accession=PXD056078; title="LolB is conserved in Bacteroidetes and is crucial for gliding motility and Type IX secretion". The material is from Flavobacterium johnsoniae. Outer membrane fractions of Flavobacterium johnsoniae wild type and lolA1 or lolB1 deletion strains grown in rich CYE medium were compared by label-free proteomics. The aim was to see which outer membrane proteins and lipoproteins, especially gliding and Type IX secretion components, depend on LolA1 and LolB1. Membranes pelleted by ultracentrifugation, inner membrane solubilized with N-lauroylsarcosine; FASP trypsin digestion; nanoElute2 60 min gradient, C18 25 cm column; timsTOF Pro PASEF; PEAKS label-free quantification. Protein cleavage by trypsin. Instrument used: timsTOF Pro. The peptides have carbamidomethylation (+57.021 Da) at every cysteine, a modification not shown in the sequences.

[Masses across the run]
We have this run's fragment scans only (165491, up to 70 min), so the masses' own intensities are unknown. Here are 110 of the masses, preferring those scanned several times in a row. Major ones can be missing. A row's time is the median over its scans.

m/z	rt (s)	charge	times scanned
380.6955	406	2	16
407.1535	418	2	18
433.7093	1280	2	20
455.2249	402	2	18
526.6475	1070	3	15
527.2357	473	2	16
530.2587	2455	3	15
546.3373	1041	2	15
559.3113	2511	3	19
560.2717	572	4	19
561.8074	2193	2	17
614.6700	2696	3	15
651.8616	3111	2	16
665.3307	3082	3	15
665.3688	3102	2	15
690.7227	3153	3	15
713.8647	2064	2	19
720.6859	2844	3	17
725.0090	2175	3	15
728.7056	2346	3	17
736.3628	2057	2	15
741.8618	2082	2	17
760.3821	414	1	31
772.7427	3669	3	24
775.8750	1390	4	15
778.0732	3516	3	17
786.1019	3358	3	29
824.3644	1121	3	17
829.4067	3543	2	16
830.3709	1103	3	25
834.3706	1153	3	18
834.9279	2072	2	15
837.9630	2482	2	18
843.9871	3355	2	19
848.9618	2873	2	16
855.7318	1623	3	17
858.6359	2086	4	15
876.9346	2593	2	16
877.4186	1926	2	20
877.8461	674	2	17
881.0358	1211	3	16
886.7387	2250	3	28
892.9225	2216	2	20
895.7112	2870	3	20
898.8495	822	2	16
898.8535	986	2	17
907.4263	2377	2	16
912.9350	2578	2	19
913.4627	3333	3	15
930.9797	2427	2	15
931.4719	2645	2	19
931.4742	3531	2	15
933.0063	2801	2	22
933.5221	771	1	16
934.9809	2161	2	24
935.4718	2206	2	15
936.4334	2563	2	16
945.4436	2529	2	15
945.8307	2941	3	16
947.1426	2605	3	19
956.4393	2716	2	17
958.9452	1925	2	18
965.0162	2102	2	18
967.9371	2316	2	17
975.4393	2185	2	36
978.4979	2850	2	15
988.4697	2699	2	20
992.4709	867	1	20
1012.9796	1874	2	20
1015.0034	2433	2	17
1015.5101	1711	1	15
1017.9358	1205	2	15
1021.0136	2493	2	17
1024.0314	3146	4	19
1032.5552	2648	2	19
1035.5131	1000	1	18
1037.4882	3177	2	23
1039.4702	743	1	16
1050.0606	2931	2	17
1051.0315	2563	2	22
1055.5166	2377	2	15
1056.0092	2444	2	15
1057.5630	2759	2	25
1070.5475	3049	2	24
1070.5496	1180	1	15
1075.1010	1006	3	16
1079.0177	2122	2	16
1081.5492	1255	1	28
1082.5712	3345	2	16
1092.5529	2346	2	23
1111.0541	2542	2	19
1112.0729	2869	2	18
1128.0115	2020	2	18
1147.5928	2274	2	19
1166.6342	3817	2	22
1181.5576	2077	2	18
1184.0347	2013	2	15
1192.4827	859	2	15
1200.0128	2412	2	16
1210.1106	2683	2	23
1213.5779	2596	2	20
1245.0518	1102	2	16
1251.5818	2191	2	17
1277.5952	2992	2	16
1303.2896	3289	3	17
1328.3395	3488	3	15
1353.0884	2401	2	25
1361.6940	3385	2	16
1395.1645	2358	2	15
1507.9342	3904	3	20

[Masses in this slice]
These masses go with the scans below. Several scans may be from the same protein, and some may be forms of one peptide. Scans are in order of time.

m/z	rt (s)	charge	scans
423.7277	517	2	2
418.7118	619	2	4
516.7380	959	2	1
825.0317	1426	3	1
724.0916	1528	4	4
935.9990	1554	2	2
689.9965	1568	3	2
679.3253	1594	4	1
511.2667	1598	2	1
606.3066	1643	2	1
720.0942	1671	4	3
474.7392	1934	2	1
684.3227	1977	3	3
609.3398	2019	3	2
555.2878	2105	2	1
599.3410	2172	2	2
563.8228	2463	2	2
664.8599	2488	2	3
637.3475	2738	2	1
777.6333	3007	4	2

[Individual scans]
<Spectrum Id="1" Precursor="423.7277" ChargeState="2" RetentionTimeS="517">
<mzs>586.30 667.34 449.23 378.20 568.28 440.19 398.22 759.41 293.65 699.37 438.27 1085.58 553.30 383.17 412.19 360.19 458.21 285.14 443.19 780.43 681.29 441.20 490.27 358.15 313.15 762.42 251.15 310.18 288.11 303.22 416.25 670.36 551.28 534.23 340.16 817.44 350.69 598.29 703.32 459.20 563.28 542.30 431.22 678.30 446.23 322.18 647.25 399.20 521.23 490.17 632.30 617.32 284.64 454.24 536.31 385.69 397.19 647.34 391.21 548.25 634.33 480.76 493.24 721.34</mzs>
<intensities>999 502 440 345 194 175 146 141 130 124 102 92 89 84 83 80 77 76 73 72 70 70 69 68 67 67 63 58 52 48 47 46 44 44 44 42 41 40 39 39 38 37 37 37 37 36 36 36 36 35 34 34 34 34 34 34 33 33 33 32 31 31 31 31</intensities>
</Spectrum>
Best candidate: FIHASSGK, very strong
From: NLP/P60 protein (Fjoh_4966, A5FA04)
Peak assignments:
int. IH	251.15
y6-H2O++	284.64
y6-NH3++	285.14
y6++	293.65
y4-H2O	360.19
y4	378.20
int. HASS	383.17
b3	398.22
y5-H2O	431.22
y5	449.23
y6-H2O	568.28
y6	586.30
y7	699.37

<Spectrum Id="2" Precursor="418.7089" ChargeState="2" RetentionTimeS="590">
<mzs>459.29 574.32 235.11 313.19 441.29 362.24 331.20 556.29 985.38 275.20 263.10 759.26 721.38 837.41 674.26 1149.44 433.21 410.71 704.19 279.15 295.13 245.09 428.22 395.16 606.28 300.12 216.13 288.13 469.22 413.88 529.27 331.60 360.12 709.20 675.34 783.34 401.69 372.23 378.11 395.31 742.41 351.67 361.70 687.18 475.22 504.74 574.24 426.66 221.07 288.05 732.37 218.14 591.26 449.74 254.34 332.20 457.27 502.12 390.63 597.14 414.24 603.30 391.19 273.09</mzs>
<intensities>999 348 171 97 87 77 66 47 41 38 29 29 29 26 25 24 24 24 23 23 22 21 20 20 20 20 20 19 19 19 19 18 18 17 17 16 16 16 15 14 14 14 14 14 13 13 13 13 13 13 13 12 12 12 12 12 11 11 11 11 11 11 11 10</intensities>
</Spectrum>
Best candidate: DFDPSKK, very strong
From: Peptidase family S9B, dipeptidylpeptidase IV domain protein (Fjoh_1419, A5FK22)
Peak assignments:
a2	235.11
b2-H2O	245.09
b2	263.10
y2	275.20
y5-NH3++	279.15
int. DPS	300.12
int. PSK	313.19
b3-H2O	360.12
y3	362.24
int. DPSK	428.22
y4-H2O	441.29
y4	459.29
y5	574.32
y6	721.38

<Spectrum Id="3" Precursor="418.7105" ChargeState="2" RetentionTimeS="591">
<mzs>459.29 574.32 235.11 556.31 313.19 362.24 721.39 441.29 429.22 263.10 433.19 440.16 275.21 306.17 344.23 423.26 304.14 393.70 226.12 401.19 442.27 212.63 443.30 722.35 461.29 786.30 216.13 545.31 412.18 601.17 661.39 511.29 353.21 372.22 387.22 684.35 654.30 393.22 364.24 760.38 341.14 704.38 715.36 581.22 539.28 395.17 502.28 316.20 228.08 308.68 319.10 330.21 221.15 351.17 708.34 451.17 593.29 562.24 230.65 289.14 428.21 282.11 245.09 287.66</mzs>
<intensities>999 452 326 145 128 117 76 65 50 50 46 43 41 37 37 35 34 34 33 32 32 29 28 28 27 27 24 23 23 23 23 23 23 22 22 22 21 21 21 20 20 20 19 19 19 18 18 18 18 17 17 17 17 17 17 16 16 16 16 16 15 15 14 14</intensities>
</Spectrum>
The same precursor as scan 2 and at about the same time. Recurring here: scan 2's b2, y2, y3, y4, y5 and y6.
Best candidate: DFDPSKK, very strong
From: Peptidase family S9B, dipeptidylpeptidase IV domain protein (Fjoh_1419, A5FK22)
Peak assignments:
y4-H2O++	221.15
a2	235.11
b2-H2O	245.09
b2	263.10
y2	275.21
y5++	287.66
int. PSK	313.19
y3-H2O	344.23
y3	362.24
int. DPSK	428.21
y4-H2O	441.29
y4-NH3	442.27
y4	459.29
y5-H2O	556.31
y5	574.32
y6	721.39

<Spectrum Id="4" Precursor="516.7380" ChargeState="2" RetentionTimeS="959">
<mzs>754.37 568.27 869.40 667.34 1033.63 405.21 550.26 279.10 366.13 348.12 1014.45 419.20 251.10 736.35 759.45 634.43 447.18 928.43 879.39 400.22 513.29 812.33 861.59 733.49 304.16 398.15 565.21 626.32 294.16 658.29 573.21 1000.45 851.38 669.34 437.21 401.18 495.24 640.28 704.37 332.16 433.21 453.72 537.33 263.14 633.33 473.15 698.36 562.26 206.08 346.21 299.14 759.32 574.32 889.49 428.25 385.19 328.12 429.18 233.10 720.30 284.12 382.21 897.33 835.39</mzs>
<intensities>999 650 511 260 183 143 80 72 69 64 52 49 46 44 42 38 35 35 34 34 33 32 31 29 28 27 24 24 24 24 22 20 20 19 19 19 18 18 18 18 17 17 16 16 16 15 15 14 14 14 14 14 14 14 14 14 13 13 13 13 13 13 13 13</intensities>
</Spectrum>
Best candidate: YDSVYTER, very strong
From: Peptidase family S9B, dipeptidylpeptidase IV domain protein (Fjoh_1419, A5FK22)
Peak assignments:
a2	251.10
int. VY	263.14
b2	279.10
y2	304.16
b3-H2O	348.12
b3	366.13
y3	405.21
b4-H2O	447.18
y4-H2O	550.26
y4	568.27
y5	667.34
y6	754.37
y7	869.40

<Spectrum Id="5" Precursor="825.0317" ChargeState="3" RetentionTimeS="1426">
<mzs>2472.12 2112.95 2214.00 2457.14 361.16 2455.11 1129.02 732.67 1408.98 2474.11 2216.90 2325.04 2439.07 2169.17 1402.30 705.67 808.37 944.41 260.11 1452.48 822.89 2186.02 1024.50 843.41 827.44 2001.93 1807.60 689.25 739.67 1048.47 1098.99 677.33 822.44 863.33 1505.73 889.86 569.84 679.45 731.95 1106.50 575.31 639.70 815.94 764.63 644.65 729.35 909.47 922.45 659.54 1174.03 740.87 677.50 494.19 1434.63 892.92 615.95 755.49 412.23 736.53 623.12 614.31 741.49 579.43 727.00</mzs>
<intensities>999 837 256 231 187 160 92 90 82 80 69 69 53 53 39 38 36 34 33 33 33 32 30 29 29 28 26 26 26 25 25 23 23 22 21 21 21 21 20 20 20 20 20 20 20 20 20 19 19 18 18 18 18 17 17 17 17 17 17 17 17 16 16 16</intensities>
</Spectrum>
Best candidate: MQTPQENASGYDQNSPINHVDK, moderate
From: Peptidase family S9B, dipeptidylpeptidase IV domain protein (Fjoh_1419, A5FK22), if the peptide is right
Peak assignments:
b2	260.11
b3	361.16
y7	822.44
y15++	822.89
y8	909.47
y17++	944.41
y19-NH3++	1048.47
y20-NH3++	1098.99
b20++	1106.50
y19	2112.95
y20	2214.00
y21-NH3	2325.04

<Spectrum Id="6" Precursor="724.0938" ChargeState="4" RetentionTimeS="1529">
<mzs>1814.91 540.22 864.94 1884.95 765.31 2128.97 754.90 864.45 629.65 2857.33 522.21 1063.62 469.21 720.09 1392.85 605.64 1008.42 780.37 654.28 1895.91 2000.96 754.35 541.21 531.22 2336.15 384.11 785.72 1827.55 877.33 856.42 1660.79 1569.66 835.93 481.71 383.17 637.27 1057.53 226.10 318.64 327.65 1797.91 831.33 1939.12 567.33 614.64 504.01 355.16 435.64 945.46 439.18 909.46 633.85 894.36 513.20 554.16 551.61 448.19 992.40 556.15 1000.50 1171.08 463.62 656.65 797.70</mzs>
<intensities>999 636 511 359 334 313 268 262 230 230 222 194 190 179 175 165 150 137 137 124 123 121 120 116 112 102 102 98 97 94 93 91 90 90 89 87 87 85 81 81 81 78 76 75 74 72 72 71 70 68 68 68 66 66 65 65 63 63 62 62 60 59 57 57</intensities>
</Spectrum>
Best candidate: YM(+15.99)QTPQENASGYDQNSPINHVDKLK, strong
From: Peptidase family S9B, dipeptidylpeptidase IV domain protein (Fjoh_1419, A5FK22)
Peak assignments:
b4-H2O	522.21
b4	540.22
y10-NH3++	567.33
y16+++	605.64
b5	637.27
b6	765.31
y14++	835.93
y15++	864.45
b7-NH3	877.33
b7	894.36
y18++	1000.50
b8	1008.42
y9	1063.62
y16-NH3	1797.91
y16	1814.91
y21-H2O	2336.15

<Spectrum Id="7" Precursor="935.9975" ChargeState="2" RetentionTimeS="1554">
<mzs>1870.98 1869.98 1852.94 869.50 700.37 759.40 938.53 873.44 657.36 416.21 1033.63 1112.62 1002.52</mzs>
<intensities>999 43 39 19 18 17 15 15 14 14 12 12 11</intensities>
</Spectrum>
Best candidate: TGKEIQVIENNQALADK, strong
From: Peptidase family S9B, dipeptidylpeptidase IV domain protein (Fjoh_1419, A5FK22)
Peak assignments:
b4	416.21
b6	657.36
y7	759.40
b8	869.50
y8	873.44
parent	1870.98

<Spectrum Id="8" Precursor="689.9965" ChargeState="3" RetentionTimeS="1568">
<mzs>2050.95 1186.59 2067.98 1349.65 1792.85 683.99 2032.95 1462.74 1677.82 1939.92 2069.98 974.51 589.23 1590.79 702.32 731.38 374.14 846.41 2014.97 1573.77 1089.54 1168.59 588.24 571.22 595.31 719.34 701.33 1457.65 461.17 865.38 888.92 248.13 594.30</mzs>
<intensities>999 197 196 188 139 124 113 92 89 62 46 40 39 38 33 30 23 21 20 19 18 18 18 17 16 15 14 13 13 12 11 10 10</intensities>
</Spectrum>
Best candidate: QFDSQIYPDKDHGIYGGK, very strong
From: Peptidase family S9B, dipeptidylpeptidase IV domain protein (Fjoh_1419, A5FK22)
Peak assignments:
b3-NH3	374.14
b4-NH3	461.17
b5-H2O	588.24
b5-NH3	589.23
parent-H2O+++	683.99
b6-H2O	701.33
b6-NH3	702.32
b6	719.34
y7	731.38
y8	846.41
b7-NH3	865.38
y9	974.51
y10	1089.54
y11-H2O	1168.59
y11	1186.59
y12	1349.65
b12-NH3	1457.65
y13	1462.74
y14-NH3	1573.77
y14	1590.79
y15	1677.82
y16	1792.85
y17	1939.92
parent	2067.98

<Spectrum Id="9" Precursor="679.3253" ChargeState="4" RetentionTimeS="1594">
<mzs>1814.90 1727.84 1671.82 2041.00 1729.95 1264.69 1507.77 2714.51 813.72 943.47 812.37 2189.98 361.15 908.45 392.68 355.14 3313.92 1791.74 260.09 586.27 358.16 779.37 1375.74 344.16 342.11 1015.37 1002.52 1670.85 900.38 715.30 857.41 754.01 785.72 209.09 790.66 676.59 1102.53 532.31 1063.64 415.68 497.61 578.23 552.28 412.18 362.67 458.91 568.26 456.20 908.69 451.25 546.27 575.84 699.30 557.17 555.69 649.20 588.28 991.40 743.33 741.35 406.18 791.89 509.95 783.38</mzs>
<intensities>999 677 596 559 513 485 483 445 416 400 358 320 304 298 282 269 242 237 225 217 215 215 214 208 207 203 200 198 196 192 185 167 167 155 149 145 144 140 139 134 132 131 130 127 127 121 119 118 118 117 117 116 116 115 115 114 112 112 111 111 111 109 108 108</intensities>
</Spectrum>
Compared with scan 6, the neutral mass is about 179.07 Da lighter. Recurring here: scan 6's y9 and y16. Shifted by that mass: scan 6's b7 to 715.30 (b6 here).
Best candidate: MQTPQENASGYDQNSPINHVDKLK, strong
From: Peptidase family S9B, dipeptidylpeptidase IV domain protein (Fjoh_1419, A5FK22)
Peak assignments:
b3	361.15
y9++	532.31
b5-H2O	568.26
y10++	575.84
b5	586.27
b6	715.30
b8	900.38
y17++	943.47
y9	1063.64
y11	1264.69
y12-NH3	1375.74
y13	1507.77
y14	1670.85
y15	1727.84
y16	1814.90

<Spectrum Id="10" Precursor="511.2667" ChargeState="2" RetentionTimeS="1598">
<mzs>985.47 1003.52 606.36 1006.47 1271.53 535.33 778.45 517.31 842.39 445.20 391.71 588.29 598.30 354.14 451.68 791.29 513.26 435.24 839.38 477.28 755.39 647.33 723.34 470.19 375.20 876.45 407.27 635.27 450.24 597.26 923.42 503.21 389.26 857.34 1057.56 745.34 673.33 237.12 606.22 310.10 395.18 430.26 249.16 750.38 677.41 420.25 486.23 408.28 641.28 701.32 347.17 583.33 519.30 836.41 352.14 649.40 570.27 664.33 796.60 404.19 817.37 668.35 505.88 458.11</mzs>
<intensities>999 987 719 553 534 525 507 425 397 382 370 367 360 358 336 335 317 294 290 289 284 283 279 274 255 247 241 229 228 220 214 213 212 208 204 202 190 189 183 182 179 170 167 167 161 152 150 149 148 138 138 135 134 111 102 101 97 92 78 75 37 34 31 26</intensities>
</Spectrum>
Best candidate: QDTAAQFLK, very strong
From: Mobilization protein (Fjoh_2634, A5FGL4)
Peak assignments:
y3-H2O	389.26
y3	407.27
b5-NH3	470.19
y4	535.33
b6-H2O	597.26
y5	606.36
y6	677.41
y7	778.45
y8-NH3	876.45

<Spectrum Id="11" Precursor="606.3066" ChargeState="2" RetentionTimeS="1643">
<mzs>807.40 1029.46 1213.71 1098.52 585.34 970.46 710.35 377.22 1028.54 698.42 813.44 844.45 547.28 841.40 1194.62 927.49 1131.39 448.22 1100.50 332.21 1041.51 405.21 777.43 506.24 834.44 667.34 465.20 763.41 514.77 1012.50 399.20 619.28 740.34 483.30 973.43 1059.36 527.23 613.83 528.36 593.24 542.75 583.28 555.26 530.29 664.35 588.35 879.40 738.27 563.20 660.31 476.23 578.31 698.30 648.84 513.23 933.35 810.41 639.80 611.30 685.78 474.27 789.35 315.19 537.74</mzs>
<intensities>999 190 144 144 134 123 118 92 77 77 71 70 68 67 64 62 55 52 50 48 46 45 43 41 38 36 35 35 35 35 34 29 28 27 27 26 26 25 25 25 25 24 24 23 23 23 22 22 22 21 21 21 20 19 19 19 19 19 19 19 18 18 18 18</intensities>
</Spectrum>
Best candidate: IGAYPYVDASR, very strong
From: Peptidase family S9B, dipeptidylpeptidase IV domain protein (Fjoh_1419, A5FK22)
Peak assignments:
a4	377.22
b4	405.21
y4	448.22
y5	547.28
y6	710.35
y7	807.40
y8	970.46
y9	1041.51
y10	1098.52

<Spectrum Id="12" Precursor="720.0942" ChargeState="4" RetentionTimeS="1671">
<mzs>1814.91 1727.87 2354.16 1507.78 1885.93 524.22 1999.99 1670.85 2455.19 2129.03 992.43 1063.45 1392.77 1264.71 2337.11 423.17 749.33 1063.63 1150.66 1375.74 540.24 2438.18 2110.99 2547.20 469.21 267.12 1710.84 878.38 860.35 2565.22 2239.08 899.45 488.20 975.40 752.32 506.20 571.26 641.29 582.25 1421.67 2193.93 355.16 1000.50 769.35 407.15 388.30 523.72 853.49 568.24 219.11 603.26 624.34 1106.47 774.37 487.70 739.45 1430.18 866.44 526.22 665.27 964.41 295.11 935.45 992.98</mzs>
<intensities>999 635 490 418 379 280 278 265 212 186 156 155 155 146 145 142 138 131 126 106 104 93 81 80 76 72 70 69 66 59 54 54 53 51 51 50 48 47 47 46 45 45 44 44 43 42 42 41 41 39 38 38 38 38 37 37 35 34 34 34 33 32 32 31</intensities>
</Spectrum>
Compared with scan 6, this peptide measures about 16.00 Da lighter. Recurring here: that scan's y9, y16 and y18++. Shifted by that mass: that scan's b4 to 524.22, b6 to 749.33, b7 to 878.38, b8 to 992.43.
Best candidate: YMQTPQENASGYDQNSPINHVDKLK, very strong
From: Peptidase family S9B, dipeptidylpeptidase IV domain protein (Fjoh_1419, A5FK22)
Peak assignments:
a2	267.12
b2	295.11
int. PQE	355.16
y3	388.30
b3	423.17
int. PQEN	469.21
b4-H2O	506.20
b4	524.22
int. PQENA	540.24
b5-H2O	603.26
y11-NH3++	624.34
y6	739.45
b6	749.33
y7	853.49
b7	878.38
y16-NH3++	899.45
b8-NH3	975.40
b8	992.43
y18++	1000.50
b9	1063.45
y9	1063.63
y10	1150.66
y11	1264.71
y12-NH3	1375.74
y12	1392.77
y13	1507.78
y14	1670.85
y15-NH3	1710.84
y15	1727.87
y16	1814.91
y17	1885.93
y18	1999.99
y19-H2O	2110.99
y19	2129.03
y20-H2O	2239.08
y21-NH3	2337.11
y21	2354.16
y22-NH3	2438.18
y22	2455.19
y23-H2O	2565.22

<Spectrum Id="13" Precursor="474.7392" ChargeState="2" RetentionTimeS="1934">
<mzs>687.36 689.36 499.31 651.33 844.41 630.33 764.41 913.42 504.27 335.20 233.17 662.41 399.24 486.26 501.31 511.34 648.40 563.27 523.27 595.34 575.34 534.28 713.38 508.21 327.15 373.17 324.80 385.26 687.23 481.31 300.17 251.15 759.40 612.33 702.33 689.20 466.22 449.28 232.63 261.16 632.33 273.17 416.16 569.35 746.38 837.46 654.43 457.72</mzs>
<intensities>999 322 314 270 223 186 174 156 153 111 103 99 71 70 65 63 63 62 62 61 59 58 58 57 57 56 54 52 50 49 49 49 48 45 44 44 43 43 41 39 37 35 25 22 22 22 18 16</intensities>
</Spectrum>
Best candidate: NFGMNLPR, strong
From: NLP/P60 protein (Fjoh_4966, A5FA04)
Peak assignments:
y3	385.26
parent-NH3++	466.22
y4	499.31
y5	630.33
y6	687.36

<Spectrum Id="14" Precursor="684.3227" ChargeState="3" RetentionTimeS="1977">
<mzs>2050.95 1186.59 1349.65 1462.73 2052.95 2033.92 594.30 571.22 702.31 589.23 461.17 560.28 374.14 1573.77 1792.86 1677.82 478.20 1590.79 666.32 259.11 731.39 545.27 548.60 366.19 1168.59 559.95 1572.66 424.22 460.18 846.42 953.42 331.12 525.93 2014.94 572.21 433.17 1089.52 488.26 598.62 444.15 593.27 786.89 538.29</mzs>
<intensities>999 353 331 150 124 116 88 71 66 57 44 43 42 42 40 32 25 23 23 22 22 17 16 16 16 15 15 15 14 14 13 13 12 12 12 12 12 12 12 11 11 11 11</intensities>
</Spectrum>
Relative to scan 8, this peptide measures about 17.02 Da lighter. The peaks in common include scan 8's y8, y10, y11, y12, y13, y14, y15 and y16. Moved by the same mass: scan 8's b6 to 702.31.
Best candidate: (-17.03)-QFDSQIYPDKDHGIYGGK, very strong
From: Peptidase family S9B, dipeptidylpeptidase IV domain protein (Fjoh_1419, A5FK22)
Peak assignments:
b2	259.11
int. DSQ	331.12
y7++	366.19
b3	374.14
y4	424.22
a4	433.17
b4	461.17
int. FDSQ	478.20
y10++	545.27
y15+++	559.95
b5-H2O	571.22
b5	589.23
int. PDKDH	593.27
y12-H2O++	666.32
b6	702.31
y7	731.39
y14-H2O++	786.89
y8	846.42
y10	1089.52
y11-H2O	1168.59
y11	1186.59
y12	1349.65
y13	1462.73
y14-NH3	1573.77
y14	1590.79
y15	1677.82
y16	1792.86
parent	2050.95

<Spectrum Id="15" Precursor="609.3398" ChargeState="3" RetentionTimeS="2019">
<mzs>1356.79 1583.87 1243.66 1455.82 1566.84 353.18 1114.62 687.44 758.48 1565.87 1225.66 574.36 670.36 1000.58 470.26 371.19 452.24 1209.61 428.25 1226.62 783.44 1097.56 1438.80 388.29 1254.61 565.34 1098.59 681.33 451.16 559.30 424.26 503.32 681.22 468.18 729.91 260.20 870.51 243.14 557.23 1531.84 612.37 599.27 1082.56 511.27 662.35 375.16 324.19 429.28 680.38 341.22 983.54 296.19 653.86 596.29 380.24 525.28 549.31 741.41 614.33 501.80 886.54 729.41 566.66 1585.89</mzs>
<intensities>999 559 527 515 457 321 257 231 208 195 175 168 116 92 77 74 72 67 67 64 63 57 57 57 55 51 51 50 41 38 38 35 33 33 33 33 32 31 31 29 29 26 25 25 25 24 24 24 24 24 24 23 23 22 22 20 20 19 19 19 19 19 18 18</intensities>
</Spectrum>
Best candidate: EIQVIENNQALADKLK, very strong
From: Peptidase family S9B, dipeptidylpeptidase IV domain protein (Fjoh_1419, A5FK22)
Peak assignments:
b2	243.14
y2	260.20
int. IQV	341.22
b3-H2O	353.18
b3	371.19
y3	388.29
int. LADK	428.25
b4	470.26
y4	503.32
y10-NH3++	549.31
b5-H2O	565.34
y5	574.36
y12-NH3++	670.36
y6	687.44
y7	758.48
y14-H2O++	783.44
y8	886.54
y9-NH3	983.54
y9	1000.58
y10	1114.62
y11-H2O	1225.66
y11	1243.66
y13-NH3	1438.80
y13	1455.82
y14-H2O	1565.87
y14	1583.87

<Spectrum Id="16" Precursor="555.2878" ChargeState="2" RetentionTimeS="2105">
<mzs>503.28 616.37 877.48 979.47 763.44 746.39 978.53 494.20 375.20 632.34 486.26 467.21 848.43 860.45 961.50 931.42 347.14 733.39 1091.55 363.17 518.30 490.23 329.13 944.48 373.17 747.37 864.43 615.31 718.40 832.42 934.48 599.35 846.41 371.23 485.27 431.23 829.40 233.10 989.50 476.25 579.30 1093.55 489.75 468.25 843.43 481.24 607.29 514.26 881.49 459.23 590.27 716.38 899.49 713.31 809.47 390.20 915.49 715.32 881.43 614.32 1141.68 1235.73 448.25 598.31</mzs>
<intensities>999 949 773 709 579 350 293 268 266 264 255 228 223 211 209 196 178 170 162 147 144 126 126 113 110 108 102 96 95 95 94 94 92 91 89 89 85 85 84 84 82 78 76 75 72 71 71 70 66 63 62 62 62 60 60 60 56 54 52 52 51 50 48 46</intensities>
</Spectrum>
Best candidate: MTNFIKENL, very strong
From: Peptidase family S9B, dipeptidylpeptidase IV domain protein (Fjoh_1419, A5FK22)
Peak assignments:
b2	233.10
b3-H2O	329.13
b3	347.14
int. TNF	363.17
int. IKE	371.23
int. NFI	375.20
int. TNFI	476.25
y4-NH3	486.26
b8++	489.75
b4	494.20
y4	503.28
int. FIKE	518.30
a5	579.30
b5-NH3	590.27
y5-NH3	599.35
b5	607.29
y5	616.37
y6	763.44
b7-H2O	846.41
y7-NH3	860.45
b7	864.43
y7	877.48
y8-NH3	961.50
y8	978.53

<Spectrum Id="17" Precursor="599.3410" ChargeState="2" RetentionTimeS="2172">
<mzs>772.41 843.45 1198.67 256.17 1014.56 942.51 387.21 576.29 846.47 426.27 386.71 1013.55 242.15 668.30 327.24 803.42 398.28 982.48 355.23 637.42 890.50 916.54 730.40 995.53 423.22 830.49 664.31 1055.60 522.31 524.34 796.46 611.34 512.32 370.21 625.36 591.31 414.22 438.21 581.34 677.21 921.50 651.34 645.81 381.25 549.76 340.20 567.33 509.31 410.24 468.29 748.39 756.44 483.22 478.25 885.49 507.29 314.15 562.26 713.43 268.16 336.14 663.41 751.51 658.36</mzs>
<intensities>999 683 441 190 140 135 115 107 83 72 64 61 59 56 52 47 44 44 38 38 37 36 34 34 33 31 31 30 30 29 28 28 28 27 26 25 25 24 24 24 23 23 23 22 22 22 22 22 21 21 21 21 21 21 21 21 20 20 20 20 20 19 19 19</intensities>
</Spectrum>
Best candidate: AIAVAPVTNWR, very strong
From: Peptidase family S9B, dipeptidylpeptidase IV domain protein (Fjoh_1419, A5FK22)
Peak assignments:
int. AVA	242.15
b3	256.17
a4	327.24
b4	355.23
y6++	386.71
a5	398.28
b5	426.27
y9++	507.29
y4	576.29
y6	772.41
y7	843.45
y8	942.51
y9-H2O	995.53
y9	1013.55

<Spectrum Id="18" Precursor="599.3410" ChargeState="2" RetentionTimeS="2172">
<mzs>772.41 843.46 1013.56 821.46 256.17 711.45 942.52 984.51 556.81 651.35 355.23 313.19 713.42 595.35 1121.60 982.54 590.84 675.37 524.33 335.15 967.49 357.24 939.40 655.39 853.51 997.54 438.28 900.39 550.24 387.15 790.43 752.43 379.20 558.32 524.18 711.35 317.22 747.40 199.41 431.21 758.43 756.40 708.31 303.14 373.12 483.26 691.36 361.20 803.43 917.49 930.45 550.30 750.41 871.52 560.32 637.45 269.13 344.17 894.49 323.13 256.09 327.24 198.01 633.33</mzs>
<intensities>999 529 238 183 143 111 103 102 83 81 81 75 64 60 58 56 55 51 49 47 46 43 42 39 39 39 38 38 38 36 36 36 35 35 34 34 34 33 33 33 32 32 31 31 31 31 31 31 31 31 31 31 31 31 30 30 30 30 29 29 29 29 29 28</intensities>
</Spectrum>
Same precursor as scan 17 and at about the same time. The peaks in common include that scan's b3, b4, y6, y7, y8 and y9.
Best candidate: AIAVAPVTNWR, very strong
From: Peptidase family S9B, dipeptidylpeptidase IV domain protein (Fjoh_1419, A5FK22)
Peak assignments:
b3	256.17
y2-NH3	344.17
b4	355.23
y2	361.20
parent-NH3++	590.84
y5	675.37
y6	772.41
y7	843.46
y8	942.52
y9	1013.56

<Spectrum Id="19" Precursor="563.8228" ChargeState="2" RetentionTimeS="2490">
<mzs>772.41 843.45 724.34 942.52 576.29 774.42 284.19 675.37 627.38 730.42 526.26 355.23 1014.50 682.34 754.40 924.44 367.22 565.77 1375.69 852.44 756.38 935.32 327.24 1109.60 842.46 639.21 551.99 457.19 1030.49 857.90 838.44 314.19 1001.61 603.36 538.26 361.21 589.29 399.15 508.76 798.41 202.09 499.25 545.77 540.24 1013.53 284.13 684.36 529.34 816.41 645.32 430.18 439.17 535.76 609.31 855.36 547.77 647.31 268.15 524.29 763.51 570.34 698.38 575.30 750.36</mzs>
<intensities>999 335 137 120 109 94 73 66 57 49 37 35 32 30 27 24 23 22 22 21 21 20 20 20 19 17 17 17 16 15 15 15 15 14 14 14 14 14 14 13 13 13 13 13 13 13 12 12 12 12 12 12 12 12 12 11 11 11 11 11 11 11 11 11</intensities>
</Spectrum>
Relative to scan 17, this peptide measures about 71.04 Da lighter. Shared peaks include scan 17's y4, y6, y7 and y8. Shifted by that mass: that scan's b4 to 284.19 (b3 here), b5 to 355.23 (b4 here).
Best candidate: IAVAPVTNWR, very strong
From: Peptidase family S9B, dipeptidylpeptidase IV domain protein (Fjoh_1419, A5FK22)
Peak assignments:
b3	284.19
a4	327.24
b4	355.23
y4	576.29
y5	675.37
y6-H2O	754.40
y6	772.41
y7	843.45
y8	942.52

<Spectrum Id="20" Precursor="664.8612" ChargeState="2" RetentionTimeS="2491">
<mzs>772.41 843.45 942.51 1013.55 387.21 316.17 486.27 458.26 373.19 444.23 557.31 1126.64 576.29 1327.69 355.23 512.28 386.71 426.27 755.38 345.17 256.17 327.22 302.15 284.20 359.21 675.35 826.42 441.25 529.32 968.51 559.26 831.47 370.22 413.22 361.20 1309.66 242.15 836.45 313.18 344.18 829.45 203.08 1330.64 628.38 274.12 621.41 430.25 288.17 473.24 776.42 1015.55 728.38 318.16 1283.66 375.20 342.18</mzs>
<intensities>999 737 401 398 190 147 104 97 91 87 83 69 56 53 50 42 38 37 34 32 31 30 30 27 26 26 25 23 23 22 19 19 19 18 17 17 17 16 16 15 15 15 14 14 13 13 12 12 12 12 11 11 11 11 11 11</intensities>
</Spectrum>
Relative to scan 17, this peptide measures about 131.04 Da heavier. Recurring here: scan 17's y4, y6, y6++, y7, y8 and y9. Shifted by that mass: that scan's b3 to 387.21 (b4 here), b4 to 486.27 (b5 here), b5 to 557.31 (b6 here).
Best candidate: MAIAVAPVTNWR, very strong
From: Peptidase family S9B, dipeptidylpeptidase IV domain protein (Fjoh_1419, A5FK22)
Peak assignments:
b2	203.08
int. AVA	242.15
int. AIA	256.17
int. IAV	284.20
a3	288.17
b3	316.17
int. AIAV	355.23
a4	359.21
y2	361.20
y6++	386.71
b4	387.21
y7-H2O++	413.22
b5	486.27
a6	529.32
b6	557.31
y4-NH3	559.26
y4	576.29
y5	675.35
y6-NH3	755.38
y6	772.41
y7-NH3	826.42
y7	843.45
y8	942.51
b10	968.51
y9	1013.55
y10	1126.64

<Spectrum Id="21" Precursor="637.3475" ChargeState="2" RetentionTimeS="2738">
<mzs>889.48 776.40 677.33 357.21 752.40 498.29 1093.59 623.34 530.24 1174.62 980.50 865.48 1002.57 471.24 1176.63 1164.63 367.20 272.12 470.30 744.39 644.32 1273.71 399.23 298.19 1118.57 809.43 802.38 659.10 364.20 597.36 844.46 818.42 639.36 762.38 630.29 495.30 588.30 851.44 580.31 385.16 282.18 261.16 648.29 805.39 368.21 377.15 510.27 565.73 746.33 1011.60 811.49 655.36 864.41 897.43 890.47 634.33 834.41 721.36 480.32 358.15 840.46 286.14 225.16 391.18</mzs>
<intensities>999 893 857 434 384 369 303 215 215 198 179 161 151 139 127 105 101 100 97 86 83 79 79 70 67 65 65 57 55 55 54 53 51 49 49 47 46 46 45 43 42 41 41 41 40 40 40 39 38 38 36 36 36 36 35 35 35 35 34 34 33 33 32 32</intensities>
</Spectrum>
Best candidate: VGDILVFYGYK, very strong
From: NLP/P60 protein (Fjoh_4966, A5FA04)
Peak assignments:
b3	272.12
y3	367.20
int. GDIL	399.23
a5	470.30
b5	498.29
b6	597.36
y5	677.33
y6	776.40
y7	889.48
y8	1002.57
y10	1174.62

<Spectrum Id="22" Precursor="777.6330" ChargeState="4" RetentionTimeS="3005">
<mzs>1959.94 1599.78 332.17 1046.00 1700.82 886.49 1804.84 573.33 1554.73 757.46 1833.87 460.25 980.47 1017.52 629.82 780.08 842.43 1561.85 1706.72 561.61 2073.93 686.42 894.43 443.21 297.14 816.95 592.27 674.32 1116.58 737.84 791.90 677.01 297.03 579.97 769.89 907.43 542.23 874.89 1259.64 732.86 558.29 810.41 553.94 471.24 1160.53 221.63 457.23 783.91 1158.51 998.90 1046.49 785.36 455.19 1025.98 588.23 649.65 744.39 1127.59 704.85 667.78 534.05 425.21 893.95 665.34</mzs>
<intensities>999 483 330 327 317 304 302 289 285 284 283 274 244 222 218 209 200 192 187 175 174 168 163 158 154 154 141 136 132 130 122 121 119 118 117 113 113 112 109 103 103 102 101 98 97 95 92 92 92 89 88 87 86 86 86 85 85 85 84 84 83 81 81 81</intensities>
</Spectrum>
Best candidate: LLIHGSGDDNVHVQNTMQMMEALIQANK, strong
From: Peptidase family S9B, dipeptidylpeptidase IV domain protein (Fjoh_1419, A5FK22)
Peak assignments:
y4	460.25
y5	573.33
b12++	629.82
y6	686.42
y7	757.46
y8	886.49
b17-H2O++	907.43
b18++	980.47
y9	1017.52
b19++	1046.00
y11-NH3	1259.64
b15	1599.78
b16	1700.82
b18	1959.94
b19-NH3	2073.93

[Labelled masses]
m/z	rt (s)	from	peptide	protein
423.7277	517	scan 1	FIHASSGK	NLP/P60 protein (A5FA04)
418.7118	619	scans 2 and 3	DFDPSKK	Peptidase family S9B, dipeptidylpeptidase IV domain protein (A5FK22)
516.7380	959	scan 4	YDSVYTER	Peptidase family S9B, dipeptidylpeptidase IV domain protein (A5FK22)
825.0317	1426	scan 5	MQTPQENASGYDQNSPINHVDK (uncertain)	Peptidase family S9B, dipeptidylpeptidase IV domain protein (A5FK22), if the peptide is right
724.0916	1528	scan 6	YM(+15.99)QTPQENASGYDQNSPINHVDKLK	Peptidase family S9B, dipeptidylpeptidase IV domain protein (A5FK22)
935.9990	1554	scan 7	TGKEIQVIENNQALADK	Peptidase family S9B, dipeptidylpeptidase IV domain protein (A5FK22)
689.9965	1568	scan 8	QFDSQIYPDKDHGIYGGK	Peptidase family S9B, dipeptidylpeptidase IV domain protein (A5FK22)
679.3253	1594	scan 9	MQTPQENASGYDQNSPINHVDKLK	Peptidase family S9B, dipeptidylpeptidase IV domain protein (A5FK22)
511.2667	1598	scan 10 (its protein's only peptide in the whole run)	QDTAAQFLK	Mobilization protein (A5FGL4) (rests on one peptide)
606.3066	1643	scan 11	IGAYPYVDASR	Peptidase family S9B, dipeptidylpeptidase IV domain protein (A5FK22)
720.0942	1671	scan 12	YMQTPQENASGYDQNSPINHVDKLK	Peptidase family S9B, dipeptidylpeptidase IV domain protein (A5FK22)
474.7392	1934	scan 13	NFGMNLPR	NLP/P60 protein (A5FA04)
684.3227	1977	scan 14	(-17.03)-QFDSQIYPDKDHGIYGGK	Peptidase family S9B, dipeptidylpeptidase IV domain protein (A5FK22)
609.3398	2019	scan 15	EIQVIENNQALADKLK	Peptidase family S9B, dipeptidylpeptidase IV domain protein (A5FK22)
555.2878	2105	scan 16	MTNFIKENL	Peptidase family S9B, dipeptidylpeptidase IV domain protein (A5FK22)
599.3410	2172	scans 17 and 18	AIAVAPVTNWR	Peptidase family S9B, dipeptidylpeptidase IV domain protein (A5FK22)
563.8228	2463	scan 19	IAVAPVTNWR	Peptidase family S9B, dipeptidylpeptidase IV domain protein (A5FK22)
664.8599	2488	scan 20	MAIAVAPVTNWR	Peptidase family S9B, dipeptidylpeptidase IV domain protein (A5FK22)
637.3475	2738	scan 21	VGDILVFYGYK	NLP/P60 protein (A5FA04)
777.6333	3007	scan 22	LLIHGSGDDNVHVQNTMQMMEALIQANK	Peptidase family S9B, dipeptidylpeptidase IV domain protein (A5FK22)

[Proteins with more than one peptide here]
- Scans 1, 13 and 21: 3 peptides of NLP/P60 protein (Fjoh_4966, A5FA04). These scans cover residues 78-85, 104-114 and 135-142 of its 169 residues.
- Scans 2, 3, 4, 6, 7, 8, 9, 11, 12, 14, 15, 16, 17, 18, 19, 20 and 22: 13 peptides of Peptidase family S9B, dipeptidylpeptidase IV domain protein (Fjoh_1419, A5FK22). These scans cover residues 447-465, 494-500, 576-586, 612-623, 625-657, 661-706 and 715-723 of its 723 residues. Scan 5 may belong here too.